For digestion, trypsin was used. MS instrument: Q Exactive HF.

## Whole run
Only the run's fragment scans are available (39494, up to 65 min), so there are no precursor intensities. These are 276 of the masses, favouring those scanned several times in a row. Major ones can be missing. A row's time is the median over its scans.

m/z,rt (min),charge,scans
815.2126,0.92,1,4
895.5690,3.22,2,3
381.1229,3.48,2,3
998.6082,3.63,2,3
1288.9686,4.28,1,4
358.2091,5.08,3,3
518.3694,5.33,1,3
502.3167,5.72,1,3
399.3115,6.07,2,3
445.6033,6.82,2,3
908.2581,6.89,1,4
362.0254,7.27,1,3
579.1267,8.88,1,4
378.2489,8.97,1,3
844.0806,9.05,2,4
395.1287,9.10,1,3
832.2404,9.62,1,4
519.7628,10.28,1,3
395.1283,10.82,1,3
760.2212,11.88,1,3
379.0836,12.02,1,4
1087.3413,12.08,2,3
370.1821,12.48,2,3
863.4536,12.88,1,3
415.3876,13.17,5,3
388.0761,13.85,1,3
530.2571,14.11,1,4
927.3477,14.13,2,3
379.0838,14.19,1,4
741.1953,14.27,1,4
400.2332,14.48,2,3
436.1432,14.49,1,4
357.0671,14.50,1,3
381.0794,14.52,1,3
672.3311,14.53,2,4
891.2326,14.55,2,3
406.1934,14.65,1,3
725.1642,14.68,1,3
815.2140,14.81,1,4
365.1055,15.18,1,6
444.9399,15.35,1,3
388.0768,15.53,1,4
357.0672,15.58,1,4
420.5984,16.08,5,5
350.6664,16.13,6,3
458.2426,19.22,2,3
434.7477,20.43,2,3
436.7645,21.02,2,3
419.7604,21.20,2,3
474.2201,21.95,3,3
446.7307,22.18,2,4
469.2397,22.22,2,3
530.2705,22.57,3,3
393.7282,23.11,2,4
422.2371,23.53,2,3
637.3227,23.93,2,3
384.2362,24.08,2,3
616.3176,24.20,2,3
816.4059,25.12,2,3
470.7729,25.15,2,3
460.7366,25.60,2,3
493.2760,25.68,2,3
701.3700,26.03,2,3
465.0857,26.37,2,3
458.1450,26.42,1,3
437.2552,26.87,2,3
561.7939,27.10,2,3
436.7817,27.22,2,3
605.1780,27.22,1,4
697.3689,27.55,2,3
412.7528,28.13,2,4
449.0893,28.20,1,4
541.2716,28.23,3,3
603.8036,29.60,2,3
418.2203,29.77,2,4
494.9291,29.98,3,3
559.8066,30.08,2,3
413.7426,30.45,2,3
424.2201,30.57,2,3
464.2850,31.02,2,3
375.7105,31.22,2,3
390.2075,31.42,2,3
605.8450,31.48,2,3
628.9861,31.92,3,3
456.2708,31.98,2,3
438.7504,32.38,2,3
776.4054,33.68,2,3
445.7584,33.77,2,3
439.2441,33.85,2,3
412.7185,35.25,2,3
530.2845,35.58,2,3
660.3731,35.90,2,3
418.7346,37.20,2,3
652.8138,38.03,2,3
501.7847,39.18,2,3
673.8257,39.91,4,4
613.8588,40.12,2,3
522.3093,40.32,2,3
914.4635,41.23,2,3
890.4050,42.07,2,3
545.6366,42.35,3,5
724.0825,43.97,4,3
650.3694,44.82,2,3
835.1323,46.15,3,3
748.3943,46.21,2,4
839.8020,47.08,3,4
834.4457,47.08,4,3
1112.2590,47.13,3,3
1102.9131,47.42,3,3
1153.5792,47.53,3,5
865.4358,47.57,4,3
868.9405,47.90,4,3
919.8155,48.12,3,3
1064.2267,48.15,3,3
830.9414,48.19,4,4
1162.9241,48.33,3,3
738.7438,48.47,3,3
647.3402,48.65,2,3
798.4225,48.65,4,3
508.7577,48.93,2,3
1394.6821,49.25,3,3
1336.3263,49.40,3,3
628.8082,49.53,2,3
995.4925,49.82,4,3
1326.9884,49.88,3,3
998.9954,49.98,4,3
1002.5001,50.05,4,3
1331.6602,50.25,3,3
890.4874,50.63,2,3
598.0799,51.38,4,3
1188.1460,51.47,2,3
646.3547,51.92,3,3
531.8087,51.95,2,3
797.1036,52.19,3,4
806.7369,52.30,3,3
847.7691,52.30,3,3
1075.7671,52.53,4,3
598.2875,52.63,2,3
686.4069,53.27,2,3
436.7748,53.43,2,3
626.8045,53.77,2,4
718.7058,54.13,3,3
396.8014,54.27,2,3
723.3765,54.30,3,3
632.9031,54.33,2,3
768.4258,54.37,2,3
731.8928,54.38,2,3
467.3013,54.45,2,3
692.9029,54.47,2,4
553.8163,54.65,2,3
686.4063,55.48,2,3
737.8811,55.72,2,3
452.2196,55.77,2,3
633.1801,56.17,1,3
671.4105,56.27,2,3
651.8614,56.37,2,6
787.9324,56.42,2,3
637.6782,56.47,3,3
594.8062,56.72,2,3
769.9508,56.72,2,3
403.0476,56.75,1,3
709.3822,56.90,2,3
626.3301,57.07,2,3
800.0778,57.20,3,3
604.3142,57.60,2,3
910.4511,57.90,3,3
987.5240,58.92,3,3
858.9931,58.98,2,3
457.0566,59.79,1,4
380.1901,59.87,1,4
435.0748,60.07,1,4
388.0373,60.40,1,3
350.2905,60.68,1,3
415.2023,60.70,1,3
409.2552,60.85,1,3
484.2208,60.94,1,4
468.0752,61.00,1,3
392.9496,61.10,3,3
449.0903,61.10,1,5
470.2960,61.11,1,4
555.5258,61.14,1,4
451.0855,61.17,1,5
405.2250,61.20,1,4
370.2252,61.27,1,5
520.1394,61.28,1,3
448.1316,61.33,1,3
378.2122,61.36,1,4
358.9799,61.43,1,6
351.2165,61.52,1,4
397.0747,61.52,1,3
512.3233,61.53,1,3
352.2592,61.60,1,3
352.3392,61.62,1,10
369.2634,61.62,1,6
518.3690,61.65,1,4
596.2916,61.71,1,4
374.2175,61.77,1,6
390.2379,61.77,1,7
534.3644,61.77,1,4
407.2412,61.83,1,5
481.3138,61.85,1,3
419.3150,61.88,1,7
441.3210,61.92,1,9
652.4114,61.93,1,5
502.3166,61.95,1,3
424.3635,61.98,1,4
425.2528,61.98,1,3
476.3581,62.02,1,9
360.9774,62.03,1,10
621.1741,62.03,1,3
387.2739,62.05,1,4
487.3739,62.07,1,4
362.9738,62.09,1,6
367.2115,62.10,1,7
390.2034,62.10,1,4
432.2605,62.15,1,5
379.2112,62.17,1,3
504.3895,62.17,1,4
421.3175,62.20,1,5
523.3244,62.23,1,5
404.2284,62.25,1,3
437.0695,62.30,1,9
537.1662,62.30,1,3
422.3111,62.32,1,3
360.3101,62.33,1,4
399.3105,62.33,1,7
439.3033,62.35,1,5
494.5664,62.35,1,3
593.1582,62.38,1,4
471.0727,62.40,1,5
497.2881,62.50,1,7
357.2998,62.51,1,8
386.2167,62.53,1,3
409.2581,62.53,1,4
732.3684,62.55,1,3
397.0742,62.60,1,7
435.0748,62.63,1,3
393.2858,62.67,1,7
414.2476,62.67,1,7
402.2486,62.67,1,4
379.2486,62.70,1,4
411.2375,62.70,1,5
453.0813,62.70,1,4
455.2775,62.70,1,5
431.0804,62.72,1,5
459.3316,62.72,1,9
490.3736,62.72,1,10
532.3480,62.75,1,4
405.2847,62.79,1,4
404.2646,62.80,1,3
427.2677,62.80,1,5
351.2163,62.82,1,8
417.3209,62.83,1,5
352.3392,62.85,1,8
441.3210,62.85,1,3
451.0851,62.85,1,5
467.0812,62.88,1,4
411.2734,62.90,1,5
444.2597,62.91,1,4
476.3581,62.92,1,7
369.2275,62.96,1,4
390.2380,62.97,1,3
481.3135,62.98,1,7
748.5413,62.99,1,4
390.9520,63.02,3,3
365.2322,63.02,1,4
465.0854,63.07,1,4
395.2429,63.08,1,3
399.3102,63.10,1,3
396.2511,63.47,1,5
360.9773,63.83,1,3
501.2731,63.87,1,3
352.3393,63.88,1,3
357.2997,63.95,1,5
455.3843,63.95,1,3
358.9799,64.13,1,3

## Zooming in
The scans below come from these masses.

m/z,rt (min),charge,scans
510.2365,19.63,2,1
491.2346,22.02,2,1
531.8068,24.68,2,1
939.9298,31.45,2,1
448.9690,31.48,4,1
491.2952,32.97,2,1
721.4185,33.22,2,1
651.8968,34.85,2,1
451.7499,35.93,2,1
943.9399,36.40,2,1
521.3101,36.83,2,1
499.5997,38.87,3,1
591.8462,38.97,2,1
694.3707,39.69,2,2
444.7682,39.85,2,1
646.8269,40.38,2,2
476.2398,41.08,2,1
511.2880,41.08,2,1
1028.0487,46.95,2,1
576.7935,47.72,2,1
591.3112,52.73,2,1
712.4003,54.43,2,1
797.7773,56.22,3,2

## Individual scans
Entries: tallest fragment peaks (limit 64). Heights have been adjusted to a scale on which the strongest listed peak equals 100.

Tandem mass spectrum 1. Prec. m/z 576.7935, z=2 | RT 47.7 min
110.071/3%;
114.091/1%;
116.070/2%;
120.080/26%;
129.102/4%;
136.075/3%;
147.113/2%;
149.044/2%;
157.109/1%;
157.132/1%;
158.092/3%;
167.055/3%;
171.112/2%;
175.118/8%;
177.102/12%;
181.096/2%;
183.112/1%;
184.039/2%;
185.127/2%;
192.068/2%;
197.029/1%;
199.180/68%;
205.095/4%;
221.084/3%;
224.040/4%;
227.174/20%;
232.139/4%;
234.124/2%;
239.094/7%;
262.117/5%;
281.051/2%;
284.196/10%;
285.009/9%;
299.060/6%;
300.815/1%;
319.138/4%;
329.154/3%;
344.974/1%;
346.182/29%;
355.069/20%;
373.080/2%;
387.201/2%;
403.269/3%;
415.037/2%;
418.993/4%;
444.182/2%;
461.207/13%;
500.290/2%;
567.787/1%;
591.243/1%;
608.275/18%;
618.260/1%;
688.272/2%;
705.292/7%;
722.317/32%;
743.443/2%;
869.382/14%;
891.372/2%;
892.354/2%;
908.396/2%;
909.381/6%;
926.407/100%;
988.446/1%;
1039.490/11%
Fragment assignments:
y1 +R 175.118
y2 +G 232.139
y3 +N 346.182
y4 +D 461.207
y5 +F 608.275
y6 +N 722.317
y7 +F 869.382
y8 +G 926.407
y9 +L 1039.490
b2 +LL 227.174
b3 +G 284.196
y1-H2O 157.109
y1-NH3 158.092
y3-NH3 329.154
y4-NH3 444.182
y5-NH3 591.243
y6-NH3 705.292
y8-H2O 908.396
y8-NH3 909.381
a2 199.180
prec-H2O++ 567.787
LG internal 171.112
GF-CO internal 177.102
GF internal 205.095
FN-CO internal 234.124
FN internal 262.117
GFN internal 319.138
imm F 120.080
Putative peptide: LLGFNFDNGR (near certain, 99%)

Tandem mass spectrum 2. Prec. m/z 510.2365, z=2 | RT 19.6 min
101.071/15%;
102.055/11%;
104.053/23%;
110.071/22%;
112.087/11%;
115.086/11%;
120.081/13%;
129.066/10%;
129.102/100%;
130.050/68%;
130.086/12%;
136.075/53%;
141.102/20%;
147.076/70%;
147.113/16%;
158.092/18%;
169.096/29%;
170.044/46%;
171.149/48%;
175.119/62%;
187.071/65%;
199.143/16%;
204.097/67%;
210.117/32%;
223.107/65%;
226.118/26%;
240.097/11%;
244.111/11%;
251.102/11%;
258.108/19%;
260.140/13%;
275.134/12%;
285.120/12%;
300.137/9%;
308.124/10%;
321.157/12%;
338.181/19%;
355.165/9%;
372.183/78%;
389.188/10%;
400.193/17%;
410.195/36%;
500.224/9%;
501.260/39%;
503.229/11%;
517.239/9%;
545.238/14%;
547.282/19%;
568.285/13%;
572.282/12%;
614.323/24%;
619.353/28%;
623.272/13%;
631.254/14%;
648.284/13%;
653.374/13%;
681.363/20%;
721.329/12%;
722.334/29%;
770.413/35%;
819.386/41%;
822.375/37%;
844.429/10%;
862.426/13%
Fragment assignments:
y1 +Q 147.076
y2 +G 204.097
y3 +A 275.134
y4 +P 372.183
y5 +M 503.229
b2 +MK 260.140
b3 +E 389.188
b4 +Q 517.239
b5 +M 648.284
y1-H2O 129.066
y1-NH3 130.050
y2-NH3 187.071
y3-NH3 258.108
y4-NH3 355.165
b4-NH3 500.224
b5-NH3 631.254
PAG internal 226.118
MPA internal 300.137
imm Q 101.071
imm E 102.055
imm M 104.053
Putative peptide: MKEQMPAGQ (near certain, 98%)

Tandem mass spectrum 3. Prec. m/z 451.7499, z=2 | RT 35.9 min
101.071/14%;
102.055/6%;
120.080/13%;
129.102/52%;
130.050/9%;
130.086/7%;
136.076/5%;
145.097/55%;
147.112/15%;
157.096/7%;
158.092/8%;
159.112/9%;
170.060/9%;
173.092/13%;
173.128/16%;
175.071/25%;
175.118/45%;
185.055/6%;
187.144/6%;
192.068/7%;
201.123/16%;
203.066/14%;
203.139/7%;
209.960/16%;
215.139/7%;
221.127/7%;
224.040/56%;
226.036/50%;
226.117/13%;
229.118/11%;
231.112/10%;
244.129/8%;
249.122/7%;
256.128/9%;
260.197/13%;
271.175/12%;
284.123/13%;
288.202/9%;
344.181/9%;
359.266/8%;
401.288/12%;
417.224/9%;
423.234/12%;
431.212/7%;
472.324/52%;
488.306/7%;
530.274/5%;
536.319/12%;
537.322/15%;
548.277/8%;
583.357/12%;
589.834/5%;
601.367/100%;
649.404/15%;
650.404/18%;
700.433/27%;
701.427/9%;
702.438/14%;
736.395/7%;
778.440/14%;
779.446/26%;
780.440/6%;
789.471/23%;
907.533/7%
Fragment assignments:
y1 +R 175.118
y2 +L 288.202
y3 +I 401.288
y4 +A 472.324
y5 +E 601.367
y6 +V 700.433
b2 +DS 203.066
y1-NH3 158.092
y2-NH3 271.175
y5-H2O 583.357
b2-H2O 185.055
b3-H2O 284.123
a2 175.071
imm E 102.055
Putative peptide: DSVEAILR (near certain, 98%)
Probable second peptide in the scan: TAGVDKEILTFR (3+), giving b2 173.092, y3 423.234, y4 536.319, y5 649.404, y6 778.440

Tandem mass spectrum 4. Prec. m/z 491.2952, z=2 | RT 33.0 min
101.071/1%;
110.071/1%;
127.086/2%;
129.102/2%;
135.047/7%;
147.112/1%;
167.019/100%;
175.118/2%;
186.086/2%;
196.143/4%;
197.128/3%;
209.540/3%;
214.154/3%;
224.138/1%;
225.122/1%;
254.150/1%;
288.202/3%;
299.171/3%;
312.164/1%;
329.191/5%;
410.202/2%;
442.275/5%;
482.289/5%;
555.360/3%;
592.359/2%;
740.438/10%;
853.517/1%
Fragment assignments:
y1 +R 175.118
y4 +GIP 442.275
b2 +NA 186.086
b3 +I 299.171
prec-H2O++ 482.289
imm Q 101.071
Putative peptide: NAILQGIPR (toss-up, 45%)

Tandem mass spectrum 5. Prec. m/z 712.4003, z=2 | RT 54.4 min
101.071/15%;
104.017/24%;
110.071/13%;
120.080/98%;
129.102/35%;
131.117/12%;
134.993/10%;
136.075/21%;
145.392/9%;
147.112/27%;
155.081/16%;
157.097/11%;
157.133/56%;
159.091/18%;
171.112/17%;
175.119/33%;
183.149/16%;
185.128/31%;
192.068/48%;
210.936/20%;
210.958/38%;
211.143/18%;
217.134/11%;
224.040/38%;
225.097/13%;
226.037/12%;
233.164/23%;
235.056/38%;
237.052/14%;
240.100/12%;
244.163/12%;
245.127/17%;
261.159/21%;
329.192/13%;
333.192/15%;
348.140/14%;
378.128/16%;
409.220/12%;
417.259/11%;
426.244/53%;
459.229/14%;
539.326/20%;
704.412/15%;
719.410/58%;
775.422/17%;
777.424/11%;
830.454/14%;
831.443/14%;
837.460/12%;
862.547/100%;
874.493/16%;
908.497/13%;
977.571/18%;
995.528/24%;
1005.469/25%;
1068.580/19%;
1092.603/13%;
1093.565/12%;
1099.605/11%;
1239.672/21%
Fragment assignments:
y1 +R 175.119
y3 +GP 329.192
y4 +P 426.244
y5 +L 539.326
y8 +PLL 862.547
y9 +D 977.571
y10 +D 1092.603
y11 +F 1239.672
b2 +AI 185.128
y4-NH3 409.220
a2 157.133
FDD internal 378.128
imm F 120.080
Putative peptide: AIFDDPLLLPGPR (near certain, 99%)

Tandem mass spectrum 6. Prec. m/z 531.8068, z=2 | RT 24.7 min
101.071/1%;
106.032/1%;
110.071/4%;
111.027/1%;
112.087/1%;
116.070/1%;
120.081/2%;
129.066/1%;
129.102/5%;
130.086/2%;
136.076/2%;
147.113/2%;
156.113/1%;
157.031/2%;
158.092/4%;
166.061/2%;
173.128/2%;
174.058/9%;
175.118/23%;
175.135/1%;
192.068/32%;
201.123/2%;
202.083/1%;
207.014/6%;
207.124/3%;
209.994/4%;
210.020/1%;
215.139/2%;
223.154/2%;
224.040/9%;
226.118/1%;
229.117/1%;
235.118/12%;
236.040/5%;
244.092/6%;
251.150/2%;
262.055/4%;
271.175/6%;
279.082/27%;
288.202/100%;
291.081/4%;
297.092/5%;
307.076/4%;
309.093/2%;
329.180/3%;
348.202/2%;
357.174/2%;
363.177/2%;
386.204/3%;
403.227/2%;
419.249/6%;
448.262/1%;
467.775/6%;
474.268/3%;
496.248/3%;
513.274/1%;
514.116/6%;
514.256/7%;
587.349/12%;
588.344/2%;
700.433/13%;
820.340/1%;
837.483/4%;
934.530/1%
Fragment assignments: no assignments
Putative peptide: unassigned

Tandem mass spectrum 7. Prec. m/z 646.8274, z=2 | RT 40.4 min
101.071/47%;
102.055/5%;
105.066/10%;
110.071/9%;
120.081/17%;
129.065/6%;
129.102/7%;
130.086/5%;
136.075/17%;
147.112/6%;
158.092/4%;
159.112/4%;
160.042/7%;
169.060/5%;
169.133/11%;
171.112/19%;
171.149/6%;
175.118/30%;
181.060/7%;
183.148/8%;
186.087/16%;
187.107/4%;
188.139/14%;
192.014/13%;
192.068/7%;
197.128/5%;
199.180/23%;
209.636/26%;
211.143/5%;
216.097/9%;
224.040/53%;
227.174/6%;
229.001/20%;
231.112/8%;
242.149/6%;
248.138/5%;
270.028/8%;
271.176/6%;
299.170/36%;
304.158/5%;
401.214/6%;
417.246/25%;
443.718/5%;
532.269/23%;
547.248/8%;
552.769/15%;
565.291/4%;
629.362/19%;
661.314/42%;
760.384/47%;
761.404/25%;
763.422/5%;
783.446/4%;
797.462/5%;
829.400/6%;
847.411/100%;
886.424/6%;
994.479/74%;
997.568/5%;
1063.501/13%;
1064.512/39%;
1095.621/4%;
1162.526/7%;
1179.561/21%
Fragment assignments:
y1 +R 175.118
y2 +E 304.158
y3 +I 417.246
y4 +D 532.269
y5 +E 661.314
y6 +V 760.384
y7 +S 847.411
y8 +F 994.479
y10 +GQ 1179.561
b2 +LG 171.112
b3 +Q 299.170
y1-NH3 158.092
y7-H2O 829.400
y9-H2O++ 552.769
y10-NH3 1162.526
a3 271.176
SV-CO internal 159.112
GQ internal 186.087
SV internal 187.107
imm Q 101.071
imm E 102.055
imm F 120.081
Putative peptide: LGQFSVEDIER (near certain, 99%)

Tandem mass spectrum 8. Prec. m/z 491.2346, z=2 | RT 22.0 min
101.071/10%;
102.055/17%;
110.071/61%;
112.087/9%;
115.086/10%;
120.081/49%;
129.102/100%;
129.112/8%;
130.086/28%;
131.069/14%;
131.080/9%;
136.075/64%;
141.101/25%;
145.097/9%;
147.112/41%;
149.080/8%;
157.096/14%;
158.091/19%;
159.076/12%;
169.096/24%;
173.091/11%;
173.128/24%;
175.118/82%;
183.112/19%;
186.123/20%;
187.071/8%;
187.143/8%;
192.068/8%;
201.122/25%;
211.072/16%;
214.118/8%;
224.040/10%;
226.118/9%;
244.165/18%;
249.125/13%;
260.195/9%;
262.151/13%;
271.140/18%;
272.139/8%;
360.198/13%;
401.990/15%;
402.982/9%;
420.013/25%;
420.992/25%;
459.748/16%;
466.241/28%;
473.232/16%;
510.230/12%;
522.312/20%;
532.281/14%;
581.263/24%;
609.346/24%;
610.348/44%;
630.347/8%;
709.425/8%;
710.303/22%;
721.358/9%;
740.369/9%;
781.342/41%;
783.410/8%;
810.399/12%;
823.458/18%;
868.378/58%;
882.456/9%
Fragment assignments:
y1 +R 175.118
y3 +YQ 466.241
y4 +D 581.263
y5 +E 710.303
y6 +A 781.342
y7 +S 868.378
b2 +LS 201.122
y1-NH3 158.091
b2-H2O 183.112
a2 173.128
a3 244.165
imm Q 101.071
imm E 102.055
imm R-NH3 112.087
imm R 129.112
imm Y 136.075
Putative peptide: LSAEDYQR (near certain, 99%)

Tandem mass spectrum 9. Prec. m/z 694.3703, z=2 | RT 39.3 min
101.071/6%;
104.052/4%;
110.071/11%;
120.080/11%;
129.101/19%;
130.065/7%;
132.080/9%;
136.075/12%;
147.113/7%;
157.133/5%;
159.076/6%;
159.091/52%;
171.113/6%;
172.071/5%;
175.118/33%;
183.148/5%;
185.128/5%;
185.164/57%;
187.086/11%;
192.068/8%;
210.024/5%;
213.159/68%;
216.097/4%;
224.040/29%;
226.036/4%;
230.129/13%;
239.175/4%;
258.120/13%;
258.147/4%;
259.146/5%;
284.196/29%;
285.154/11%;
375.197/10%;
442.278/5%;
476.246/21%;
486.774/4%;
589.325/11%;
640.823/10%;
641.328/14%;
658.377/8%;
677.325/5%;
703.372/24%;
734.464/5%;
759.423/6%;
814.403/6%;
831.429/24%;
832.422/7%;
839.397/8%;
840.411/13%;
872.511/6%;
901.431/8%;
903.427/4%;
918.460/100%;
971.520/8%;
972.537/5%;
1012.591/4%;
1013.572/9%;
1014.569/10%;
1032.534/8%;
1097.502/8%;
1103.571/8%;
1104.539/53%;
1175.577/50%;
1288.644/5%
Fragment assignments:
y1 +R 175.118
y3 +AE 375.197
y4 +T 476.246
y5 +L 589.325
y6 +N 703.372
y7 +Q 831.429
y8 +S 918.460
y9 +W 1104.539
y10 +A 1175.577
b2 +VL 213.159
b3 +A 284.196
y7-NH3 814.403
y8-NH3 901.431
a2 185.164
LA-CO internal 157.133
LA internal 185.128
SQ internal 216.097
AW-CO internal 230.129
AW internal 258.120
imm Q 101.071
imm W 159.091
Putative peptide: VLAWSQNLTAER (near certain, 99%)

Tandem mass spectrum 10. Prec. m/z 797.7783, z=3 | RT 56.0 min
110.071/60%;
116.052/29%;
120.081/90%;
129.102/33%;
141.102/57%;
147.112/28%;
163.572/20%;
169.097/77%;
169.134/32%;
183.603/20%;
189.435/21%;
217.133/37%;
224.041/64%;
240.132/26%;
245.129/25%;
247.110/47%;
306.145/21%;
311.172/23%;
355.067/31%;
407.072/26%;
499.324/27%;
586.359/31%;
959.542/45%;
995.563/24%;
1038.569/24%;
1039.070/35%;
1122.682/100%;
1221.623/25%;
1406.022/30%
Fragment assignments:
y1 +K 147.112
y5 499.324
y6 +S 586.359
y12 1122.682
y19++ 959.542
y21++ +SA 1038.569
b2 +AP 169.097
y1-H2O 129.102
a2 141.102
PF-CO internal 217.133
PAA internal 240.132
PF internal 245.129
FSA internal 306.145
PAAA internal 311.172
imm H 110.071
imm F 120.081
y21++ isotope 1039.070
Putative peptide: APFSAFVNNLAHPAAAIISPAALK (very likely, 90%)

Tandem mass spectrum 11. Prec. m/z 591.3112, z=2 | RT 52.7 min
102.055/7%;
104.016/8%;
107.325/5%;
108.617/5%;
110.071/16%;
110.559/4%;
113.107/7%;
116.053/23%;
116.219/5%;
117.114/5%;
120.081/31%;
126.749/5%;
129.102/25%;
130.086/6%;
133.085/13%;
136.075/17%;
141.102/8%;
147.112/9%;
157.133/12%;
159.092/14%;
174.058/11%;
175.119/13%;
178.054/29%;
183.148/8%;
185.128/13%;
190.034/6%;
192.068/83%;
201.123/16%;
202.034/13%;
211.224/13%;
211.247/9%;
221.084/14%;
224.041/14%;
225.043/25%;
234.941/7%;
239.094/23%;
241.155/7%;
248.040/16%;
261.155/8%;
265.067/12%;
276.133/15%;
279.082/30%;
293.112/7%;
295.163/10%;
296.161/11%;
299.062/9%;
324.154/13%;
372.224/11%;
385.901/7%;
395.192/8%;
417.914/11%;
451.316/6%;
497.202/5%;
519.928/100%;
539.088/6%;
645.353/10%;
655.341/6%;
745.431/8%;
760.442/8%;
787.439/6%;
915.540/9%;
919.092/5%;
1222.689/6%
Fragment assignments: no assignments
Putative peptide: unassigned

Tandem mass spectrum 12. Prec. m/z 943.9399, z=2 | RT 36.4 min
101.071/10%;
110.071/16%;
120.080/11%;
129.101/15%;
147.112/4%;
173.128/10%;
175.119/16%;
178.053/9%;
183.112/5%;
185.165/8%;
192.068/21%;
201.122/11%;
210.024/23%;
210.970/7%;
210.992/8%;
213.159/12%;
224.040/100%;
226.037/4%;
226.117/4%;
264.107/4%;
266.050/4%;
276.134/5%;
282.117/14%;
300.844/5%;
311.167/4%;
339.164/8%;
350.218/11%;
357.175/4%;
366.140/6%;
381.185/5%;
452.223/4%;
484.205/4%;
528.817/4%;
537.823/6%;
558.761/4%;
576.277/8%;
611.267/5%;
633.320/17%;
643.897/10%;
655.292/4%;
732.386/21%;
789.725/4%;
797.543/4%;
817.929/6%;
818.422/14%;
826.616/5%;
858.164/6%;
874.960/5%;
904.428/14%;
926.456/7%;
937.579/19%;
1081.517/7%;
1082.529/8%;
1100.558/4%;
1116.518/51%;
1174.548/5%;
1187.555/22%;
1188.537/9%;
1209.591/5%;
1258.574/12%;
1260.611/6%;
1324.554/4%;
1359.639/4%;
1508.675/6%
Fragment assignments:
y1 +R 175.119
y5 633.320
y6 +V 732.386
y8 +GD 904.428
y10 +PD 1116.518
y10++ 558.761
y11 +A 1187.555
y12 +A 1258.574
y13 +T 1359.639
b3 +EVQ 357.175
b3-H2O 339.164
b6-H2O 611.267
a2 201.122
PDGDV internal 484.205
imm Q 101.071
Putative peptide: EVQGNTAAPDGDVPVMMR (near certain, 99%)

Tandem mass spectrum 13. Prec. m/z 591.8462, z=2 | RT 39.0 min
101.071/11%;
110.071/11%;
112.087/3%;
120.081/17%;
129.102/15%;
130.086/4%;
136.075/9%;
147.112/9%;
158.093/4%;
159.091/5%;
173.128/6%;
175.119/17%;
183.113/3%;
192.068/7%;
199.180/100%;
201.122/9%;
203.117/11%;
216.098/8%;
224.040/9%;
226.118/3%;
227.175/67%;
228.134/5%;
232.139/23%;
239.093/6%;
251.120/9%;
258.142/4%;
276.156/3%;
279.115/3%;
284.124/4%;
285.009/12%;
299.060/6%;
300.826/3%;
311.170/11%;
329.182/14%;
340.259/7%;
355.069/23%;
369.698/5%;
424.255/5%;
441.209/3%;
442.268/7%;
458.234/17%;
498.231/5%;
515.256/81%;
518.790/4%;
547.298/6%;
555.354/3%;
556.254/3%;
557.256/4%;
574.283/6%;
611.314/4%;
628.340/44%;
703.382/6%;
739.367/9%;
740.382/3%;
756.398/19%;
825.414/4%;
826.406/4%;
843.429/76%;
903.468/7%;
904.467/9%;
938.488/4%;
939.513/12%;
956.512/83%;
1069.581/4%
Fragment assignments:
y1 +R 175.119
y2 +G 232.139
y4 +PE 458.234
y5 +G 515.256
y6 +L 628.340
y7 +Q 756.398
y8 +S 843.429
y9 +L 956.512
b2 +LI 227.175
b3 +L 340.259
b5 +SQ 555.354
y1-NH3 158.093
y4-NH3 441.209
y5-NH3 498.231
y6-NH3 611.314
y7-NH3 739.367
y7-H2O++ 369.698
y8-H2O 825.414
y8-NH3 826.406
a2 199.180
LS-CO internal 173.128
LS-H2O internal 183.113
LS internal 201.122
SQ internal 216.098
GPE internal 284.124
LSQ-H2O internal 311.170
LSQ internal 329.182
ILSQ internal 442.268
imm Q 101.071
imm R-NH3 112.087
Putative peptide: LILSQLGPEGR (near certain, 99%)

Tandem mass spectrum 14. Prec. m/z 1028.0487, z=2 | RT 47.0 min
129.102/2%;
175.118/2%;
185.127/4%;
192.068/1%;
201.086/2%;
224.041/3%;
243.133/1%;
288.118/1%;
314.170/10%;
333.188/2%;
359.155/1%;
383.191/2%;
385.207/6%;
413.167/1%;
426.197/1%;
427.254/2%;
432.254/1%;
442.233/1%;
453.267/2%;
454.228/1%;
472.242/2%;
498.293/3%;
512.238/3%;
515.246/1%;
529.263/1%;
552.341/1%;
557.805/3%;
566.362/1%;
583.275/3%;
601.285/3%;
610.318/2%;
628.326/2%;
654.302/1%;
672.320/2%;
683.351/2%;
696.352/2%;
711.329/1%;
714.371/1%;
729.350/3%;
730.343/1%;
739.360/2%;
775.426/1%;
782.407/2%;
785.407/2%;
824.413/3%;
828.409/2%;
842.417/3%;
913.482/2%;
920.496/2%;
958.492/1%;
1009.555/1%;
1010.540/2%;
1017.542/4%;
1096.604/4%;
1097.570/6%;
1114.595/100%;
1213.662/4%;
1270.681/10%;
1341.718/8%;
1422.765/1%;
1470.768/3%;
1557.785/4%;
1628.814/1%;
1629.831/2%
Fragment assignments:
y1 +R 175.118
y3 +TG 333.188
y4 +V 432.254
y9 920.496
y10 +P 1017.542
y11 +P 1114.595
y11++ 557.805
y12 +V 1213.662
y13 +G 1270.681
y14 +A 1341.718
y15 +E 1470.768
y16 +S 1557.785
y17 +A 1628.814
b2 +IA 185.127
b3 +E 314.170
b4 +L 427.254
b5 +A 498.293
b7 +SE 714.371
b8 +A 785.407
b9 +G 842.417
y11-H2O 1096.604
y11-NH3 1097.570
b7-H2O 696.352
b9-H2O 824.413
AE internal 201.086
EL internal 243.133
ASE internal 288.118
ASEA internal 359.155
AELA internal 385.207
Putative peptide: IAELASEAGVPPGAFNVVTGR (near certain, 99%)

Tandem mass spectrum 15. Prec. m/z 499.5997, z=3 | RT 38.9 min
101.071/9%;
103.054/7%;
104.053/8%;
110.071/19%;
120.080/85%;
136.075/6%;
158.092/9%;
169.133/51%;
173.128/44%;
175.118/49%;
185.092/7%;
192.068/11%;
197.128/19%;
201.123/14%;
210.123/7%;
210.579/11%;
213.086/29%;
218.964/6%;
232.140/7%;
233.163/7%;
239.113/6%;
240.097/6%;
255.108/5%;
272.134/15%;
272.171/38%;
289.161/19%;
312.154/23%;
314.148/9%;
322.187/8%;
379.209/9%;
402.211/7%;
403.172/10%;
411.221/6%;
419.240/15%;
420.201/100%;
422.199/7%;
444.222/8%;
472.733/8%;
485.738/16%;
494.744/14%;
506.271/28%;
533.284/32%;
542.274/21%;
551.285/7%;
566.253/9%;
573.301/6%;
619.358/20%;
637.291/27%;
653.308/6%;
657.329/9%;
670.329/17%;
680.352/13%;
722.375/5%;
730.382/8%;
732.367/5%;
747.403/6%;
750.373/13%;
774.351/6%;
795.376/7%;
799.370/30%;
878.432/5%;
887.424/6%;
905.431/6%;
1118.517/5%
Fragment assignments:
y1 +R 175.118
y3 +PF 419.240
y3++ 210.123
y4 +S 506.271
y5 +I 619.358
y6 +Q 747.403
b3 +AIH 322.187
b5 +ED 566.253
b6 +A 637.291
b7 +L 750.373
b8 +Q 878.432
y1-NH3 158.092
y3-NH3 402.211
y6-NH3 730.382
b7-H2O 732.367
a7 722.375
imm Q 101.071
imm H 110.071
imm F 120.080
Putative peptide: AIHEDALQISPFR (near certain, 99%)

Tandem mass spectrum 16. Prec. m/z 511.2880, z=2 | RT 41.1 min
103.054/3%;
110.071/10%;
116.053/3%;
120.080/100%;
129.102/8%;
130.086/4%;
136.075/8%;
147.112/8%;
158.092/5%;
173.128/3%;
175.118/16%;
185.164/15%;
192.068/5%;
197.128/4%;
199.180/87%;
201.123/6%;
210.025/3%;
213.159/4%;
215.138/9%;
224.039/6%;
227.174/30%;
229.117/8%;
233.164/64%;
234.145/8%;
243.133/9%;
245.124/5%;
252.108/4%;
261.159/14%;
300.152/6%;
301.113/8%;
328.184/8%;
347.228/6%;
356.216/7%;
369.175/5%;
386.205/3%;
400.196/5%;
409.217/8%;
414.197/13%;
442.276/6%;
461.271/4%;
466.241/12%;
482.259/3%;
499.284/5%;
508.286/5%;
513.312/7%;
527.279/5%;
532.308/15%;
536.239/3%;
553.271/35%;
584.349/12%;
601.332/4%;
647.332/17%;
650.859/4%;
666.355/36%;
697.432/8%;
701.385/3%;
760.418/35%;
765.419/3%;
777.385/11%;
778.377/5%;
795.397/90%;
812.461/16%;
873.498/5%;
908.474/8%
Fragment assignments:
y1 +R 175.118
y3 +FS 409.217
y4 +G 466.241
y5 +S 553.271
y6 +L 666.355
y7 +E 795.397
y8 +I 908.474
b2 +LI 227.174
b3 +E 356.216
b7 760.418
y1-NH3 158.092
y2-NH3 245.124
y5-NH3 536.239
y7-H2O 777.385
y7-NH3 778.377
a2 199.180
LS-CO internal 173.128
LS internal 201.123
IE-CO internal 215.138
IE internal 243.133
imm F 120.080
Putative peptide: LIELSGFSR (near certain, 99%)

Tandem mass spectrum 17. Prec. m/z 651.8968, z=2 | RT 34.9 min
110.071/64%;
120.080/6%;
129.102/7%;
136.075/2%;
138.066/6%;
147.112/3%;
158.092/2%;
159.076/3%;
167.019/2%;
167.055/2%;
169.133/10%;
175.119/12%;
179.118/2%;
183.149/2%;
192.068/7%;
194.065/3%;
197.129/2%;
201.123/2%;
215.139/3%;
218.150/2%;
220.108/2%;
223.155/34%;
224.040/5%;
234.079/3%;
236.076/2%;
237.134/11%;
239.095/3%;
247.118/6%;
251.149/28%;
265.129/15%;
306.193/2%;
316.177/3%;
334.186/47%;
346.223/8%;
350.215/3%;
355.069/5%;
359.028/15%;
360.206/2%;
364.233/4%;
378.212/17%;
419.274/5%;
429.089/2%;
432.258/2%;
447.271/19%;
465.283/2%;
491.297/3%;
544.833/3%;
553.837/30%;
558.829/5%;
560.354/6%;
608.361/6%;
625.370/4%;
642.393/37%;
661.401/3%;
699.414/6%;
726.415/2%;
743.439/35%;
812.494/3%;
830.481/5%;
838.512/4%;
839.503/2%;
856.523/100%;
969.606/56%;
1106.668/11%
Fragment assignments:
y1 +R 175.119
y4 +ASV 432.258
y6 +PI 642.393
y7 +T 743.439
y8 +L 856.523
y9 +I 969.606
y10 +H 1106.668
y10++ 553.837
b2 +PV 197.129
b3 +H 334.186
b4 +I 447.271
b5 +L 560.354
b6 +T 661.401
y1-NH3 158.092
y6-NH3 625.370
y7-NH3 726.415
y8-H2O 838.512
y8-NH3 839.503
y10-H2O++ 544.833
b2-H2O 179.118
b3-H2O 316.177
a2 169.133
a3 306.193
a4 419.274
AS internal 159.076
LT internal 215.139
HI-CO internal 223.155
VH internal 237.134
HI internal 251.149
VHI internal 350.215
HIL internal 364.233
HILT internal 465.283
imm H 110.071
Putative peptide: PVHILTPIASVR (near certain, 99%)

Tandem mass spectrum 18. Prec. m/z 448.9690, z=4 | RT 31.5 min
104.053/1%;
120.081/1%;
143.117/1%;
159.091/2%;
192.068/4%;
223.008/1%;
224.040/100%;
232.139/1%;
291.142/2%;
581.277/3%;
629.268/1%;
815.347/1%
Fragment assignments:
y2 +GR 232.139
y5 +PHD 581.277
y5++ 291.142
b5 629.268
b6 +W 815.347
imm M 104.053
imm W 159.091
Putative peptide: MDRPEWIAVNPHDGR (very likely, 90%)

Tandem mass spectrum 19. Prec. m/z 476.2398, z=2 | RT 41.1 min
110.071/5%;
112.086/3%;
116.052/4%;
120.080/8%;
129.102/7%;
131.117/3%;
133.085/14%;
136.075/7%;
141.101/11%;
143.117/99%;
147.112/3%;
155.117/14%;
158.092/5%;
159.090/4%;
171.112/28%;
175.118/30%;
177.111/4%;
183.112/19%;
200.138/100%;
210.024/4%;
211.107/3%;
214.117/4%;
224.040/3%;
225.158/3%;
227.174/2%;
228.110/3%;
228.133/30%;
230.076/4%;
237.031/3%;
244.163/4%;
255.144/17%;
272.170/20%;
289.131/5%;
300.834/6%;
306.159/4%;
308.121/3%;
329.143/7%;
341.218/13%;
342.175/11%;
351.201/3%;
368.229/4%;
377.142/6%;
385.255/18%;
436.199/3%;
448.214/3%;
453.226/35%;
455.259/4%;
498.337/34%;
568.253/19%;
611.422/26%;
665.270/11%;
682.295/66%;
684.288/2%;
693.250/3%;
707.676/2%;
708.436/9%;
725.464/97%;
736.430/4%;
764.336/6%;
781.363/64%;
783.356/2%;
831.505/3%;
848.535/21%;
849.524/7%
Fragment assignments:
y1 +R 175.118
y2 +M 306.159
y3 +F 453.226
y4 +D 568.253
y5 +N 682.295
y6 +V 781.363
b2 +GI 171.112
y1-NH3 158.092
y2-NH3 289.131
y3-NH3 436.199
y5-NH3 665.270
y6-NH3 764.336
a2 143.117
VND internal 329.143
NDF internal 377.142
imm R-NH3 112.086
imm F 120.080
Putative peptide: GIVNDFMR (near certain, 99%)
Probable second peptide in the scan: NINLIIPR (2+), giving b2 228.133, y2 272.170, b3 342.175, y3 385.255, b4 455.259, y4 498.337, y5 611.422, y6 725.464

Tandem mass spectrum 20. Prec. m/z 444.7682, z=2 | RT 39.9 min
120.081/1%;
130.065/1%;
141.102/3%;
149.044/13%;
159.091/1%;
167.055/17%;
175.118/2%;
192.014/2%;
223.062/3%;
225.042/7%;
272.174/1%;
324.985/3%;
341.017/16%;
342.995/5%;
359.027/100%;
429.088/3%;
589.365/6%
Fragment assignments:
y1 +R 175.118
y5 589.365
a2 272.174
imm W 159.091
Putative peptide: LWTTLVR (very likely, 90%)

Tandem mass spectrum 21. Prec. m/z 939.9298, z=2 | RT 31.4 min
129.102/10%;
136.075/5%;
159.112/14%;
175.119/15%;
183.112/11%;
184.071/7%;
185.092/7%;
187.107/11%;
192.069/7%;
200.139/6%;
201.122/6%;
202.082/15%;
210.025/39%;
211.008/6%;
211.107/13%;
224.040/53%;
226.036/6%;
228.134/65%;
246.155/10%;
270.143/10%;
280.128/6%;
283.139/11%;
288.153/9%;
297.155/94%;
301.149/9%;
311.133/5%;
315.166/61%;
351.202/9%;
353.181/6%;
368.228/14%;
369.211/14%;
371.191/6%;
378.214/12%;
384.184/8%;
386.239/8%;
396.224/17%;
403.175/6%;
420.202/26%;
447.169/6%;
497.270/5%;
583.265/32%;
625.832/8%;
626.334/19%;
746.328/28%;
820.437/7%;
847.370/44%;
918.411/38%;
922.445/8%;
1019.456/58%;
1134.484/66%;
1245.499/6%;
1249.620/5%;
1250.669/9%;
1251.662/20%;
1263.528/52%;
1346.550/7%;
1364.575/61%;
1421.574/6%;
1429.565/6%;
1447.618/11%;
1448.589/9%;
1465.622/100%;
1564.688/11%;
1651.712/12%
Fragment assignments:
y1 +R 175.119
y2 +A 246.155
y3 +C[+71.0371] 420.202
y4 +Y 583.265
y5 +Y 746.328
y6 +T 847.370
y7 +A 918.411
y8 +T 1019.456
y9 +D 1134.484
y10 +E 1263.528
y11 +T 1364.575
y12 +T 1465.622
y13 +V 1564.688
y14 +S 1651.712
b2 +LN 228.134
b3 +S 315.166
y3-NH3 403.175
y12-H2O 1447.618
y12-NH3 1448.589
b2-NH3 211.107
b3-H2O 297.155
b4-H2O 396.224
b5-H2O 497.270
a2 200.139
SV-CO internal 159.112
VT-H2O internal 183.112
NS-H2O internal 184.071
SV internal 187.107
VT internal 201.122
NS internal 202.082
SVT-H2O internal 270.143
NSV-H2O internal 283.139
SVT internal 288.153
NSV internal 301.149
TTED internal 447.169
imm Y 136.075
Putative peptide: LNSVTTEDTATYYC[+71.0371]AR (very likely, 90%)

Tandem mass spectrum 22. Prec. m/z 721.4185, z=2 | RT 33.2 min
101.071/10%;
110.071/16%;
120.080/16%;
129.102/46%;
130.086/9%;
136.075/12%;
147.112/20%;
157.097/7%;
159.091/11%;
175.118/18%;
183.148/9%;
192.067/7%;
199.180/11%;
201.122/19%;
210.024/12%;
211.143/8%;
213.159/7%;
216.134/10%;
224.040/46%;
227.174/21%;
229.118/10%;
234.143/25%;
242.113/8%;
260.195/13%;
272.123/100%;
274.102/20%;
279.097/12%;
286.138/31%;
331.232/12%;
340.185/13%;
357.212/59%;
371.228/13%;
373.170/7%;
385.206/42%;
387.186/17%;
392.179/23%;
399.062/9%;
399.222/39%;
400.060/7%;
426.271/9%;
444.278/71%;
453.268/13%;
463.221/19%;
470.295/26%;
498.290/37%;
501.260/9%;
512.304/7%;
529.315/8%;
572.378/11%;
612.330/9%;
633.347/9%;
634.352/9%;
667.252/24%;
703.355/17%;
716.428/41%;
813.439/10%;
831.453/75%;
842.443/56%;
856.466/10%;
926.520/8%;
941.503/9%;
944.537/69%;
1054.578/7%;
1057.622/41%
Fragment assignments:
y1 +K 147.112
y2 +S 234.143
y4 +PL 444.278
y5 +K 572.378
y7 +GS 716.428
y8 +D 831.453
y9 +I 944.537
y10 +L 1057.622
y10++ 529.315
b2 +VG 157.097
b3 +D 272.123
b4 +I 385.206
b5 +L 498.290
y1-NH3 130.086
y2-H2O 216.134
y4-H2O 426.271
y8-H2O 813.439
y9-H2O 926.520
a2 129.102
a4 357.212
a5 470.295
PL-CO internal 183.148
IL-CO internal 199.180
LS internal 201.122
PL internal 211.143
IL internal 227.174
DI internal 229.118
GDI internal 286.138
IDGS internal 373.170
GDIL internal 399.222
Putative peptide: VGDILIDGSKPLSK (near certain, 99%)

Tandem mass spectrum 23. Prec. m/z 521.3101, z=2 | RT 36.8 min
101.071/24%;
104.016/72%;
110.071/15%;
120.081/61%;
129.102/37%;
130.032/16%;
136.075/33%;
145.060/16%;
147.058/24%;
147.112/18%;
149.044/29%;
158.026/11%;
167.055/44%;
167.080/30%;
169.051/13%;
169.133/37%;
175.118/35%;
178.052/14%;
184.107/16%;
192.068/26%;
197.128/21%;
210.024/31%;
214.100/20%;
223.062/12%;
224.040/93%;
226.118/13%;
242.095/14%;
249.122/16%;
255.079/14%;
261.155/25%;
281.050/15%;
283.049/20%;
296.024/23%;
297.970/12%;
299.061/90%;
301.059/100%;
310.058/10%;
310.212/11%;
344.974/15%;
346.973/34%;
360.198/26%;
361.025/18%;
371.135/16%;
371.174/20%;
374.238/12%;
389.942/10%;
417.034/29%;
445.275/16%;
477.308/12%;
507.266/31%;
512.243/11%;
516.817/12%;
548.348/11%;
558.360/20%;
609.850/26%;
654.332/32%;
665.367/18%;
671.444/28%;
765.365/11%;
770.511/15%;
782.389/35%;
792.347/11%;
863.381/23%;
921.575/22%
Fragment assignments:
y1 +K 147.112
y2 +N 261.155
y3 +I 374.238
y4 +A 445.275
y5 +L 558.360
y6 +L 671.444
y7 +V 770.511
b3 +C[+71.0371]PV 371.174
y1-H2O 129.102
a1 147.058
Putative peptide: C[+71.0371]PVLLAINK (very likely, 90%)

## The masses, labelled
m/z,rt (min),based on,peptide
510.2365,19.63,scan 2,MKEQMPAGQ
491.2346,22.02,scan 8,LSAEDYQR
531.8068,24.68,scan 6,no label
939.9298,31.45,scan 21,LNSVTTEDTATYYC[+71.0371]AR
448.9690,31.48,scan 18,MDRPEWIAVNPHDGR
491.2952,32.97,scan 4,NAILQGIPR (only a guess)
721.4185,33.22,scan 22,VGDILIDGSKPLSK
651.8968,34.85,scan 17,PVHILTPIASVR
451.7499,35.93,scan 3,DSVEAILR
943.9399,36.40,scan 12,EVQGNTAAPDGDVPVMMR
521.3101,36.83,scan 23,C[+71.0371]PVLLAINK
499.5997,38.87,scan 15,AIHEDALQISPFR
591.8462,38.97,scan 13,LILSQLGPEGR
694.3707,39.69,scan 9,VLAWSQNLTAER
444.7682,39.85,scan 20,LWTTLVR
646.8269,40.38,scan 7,LGQFSVEDIER
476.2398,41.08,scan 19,GIVNDFMR
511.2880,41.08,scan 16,LIELSGFSR
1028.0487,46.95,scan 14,IAELASEAGVPPGAFNVVTGR
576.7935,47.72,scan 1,LLGFNFDNGR
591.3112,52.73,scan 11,no label
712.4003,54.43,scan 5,AIFDDPLLLPGPR
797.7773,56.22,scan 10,APFSAFVNNLAHPAAAIISPAALK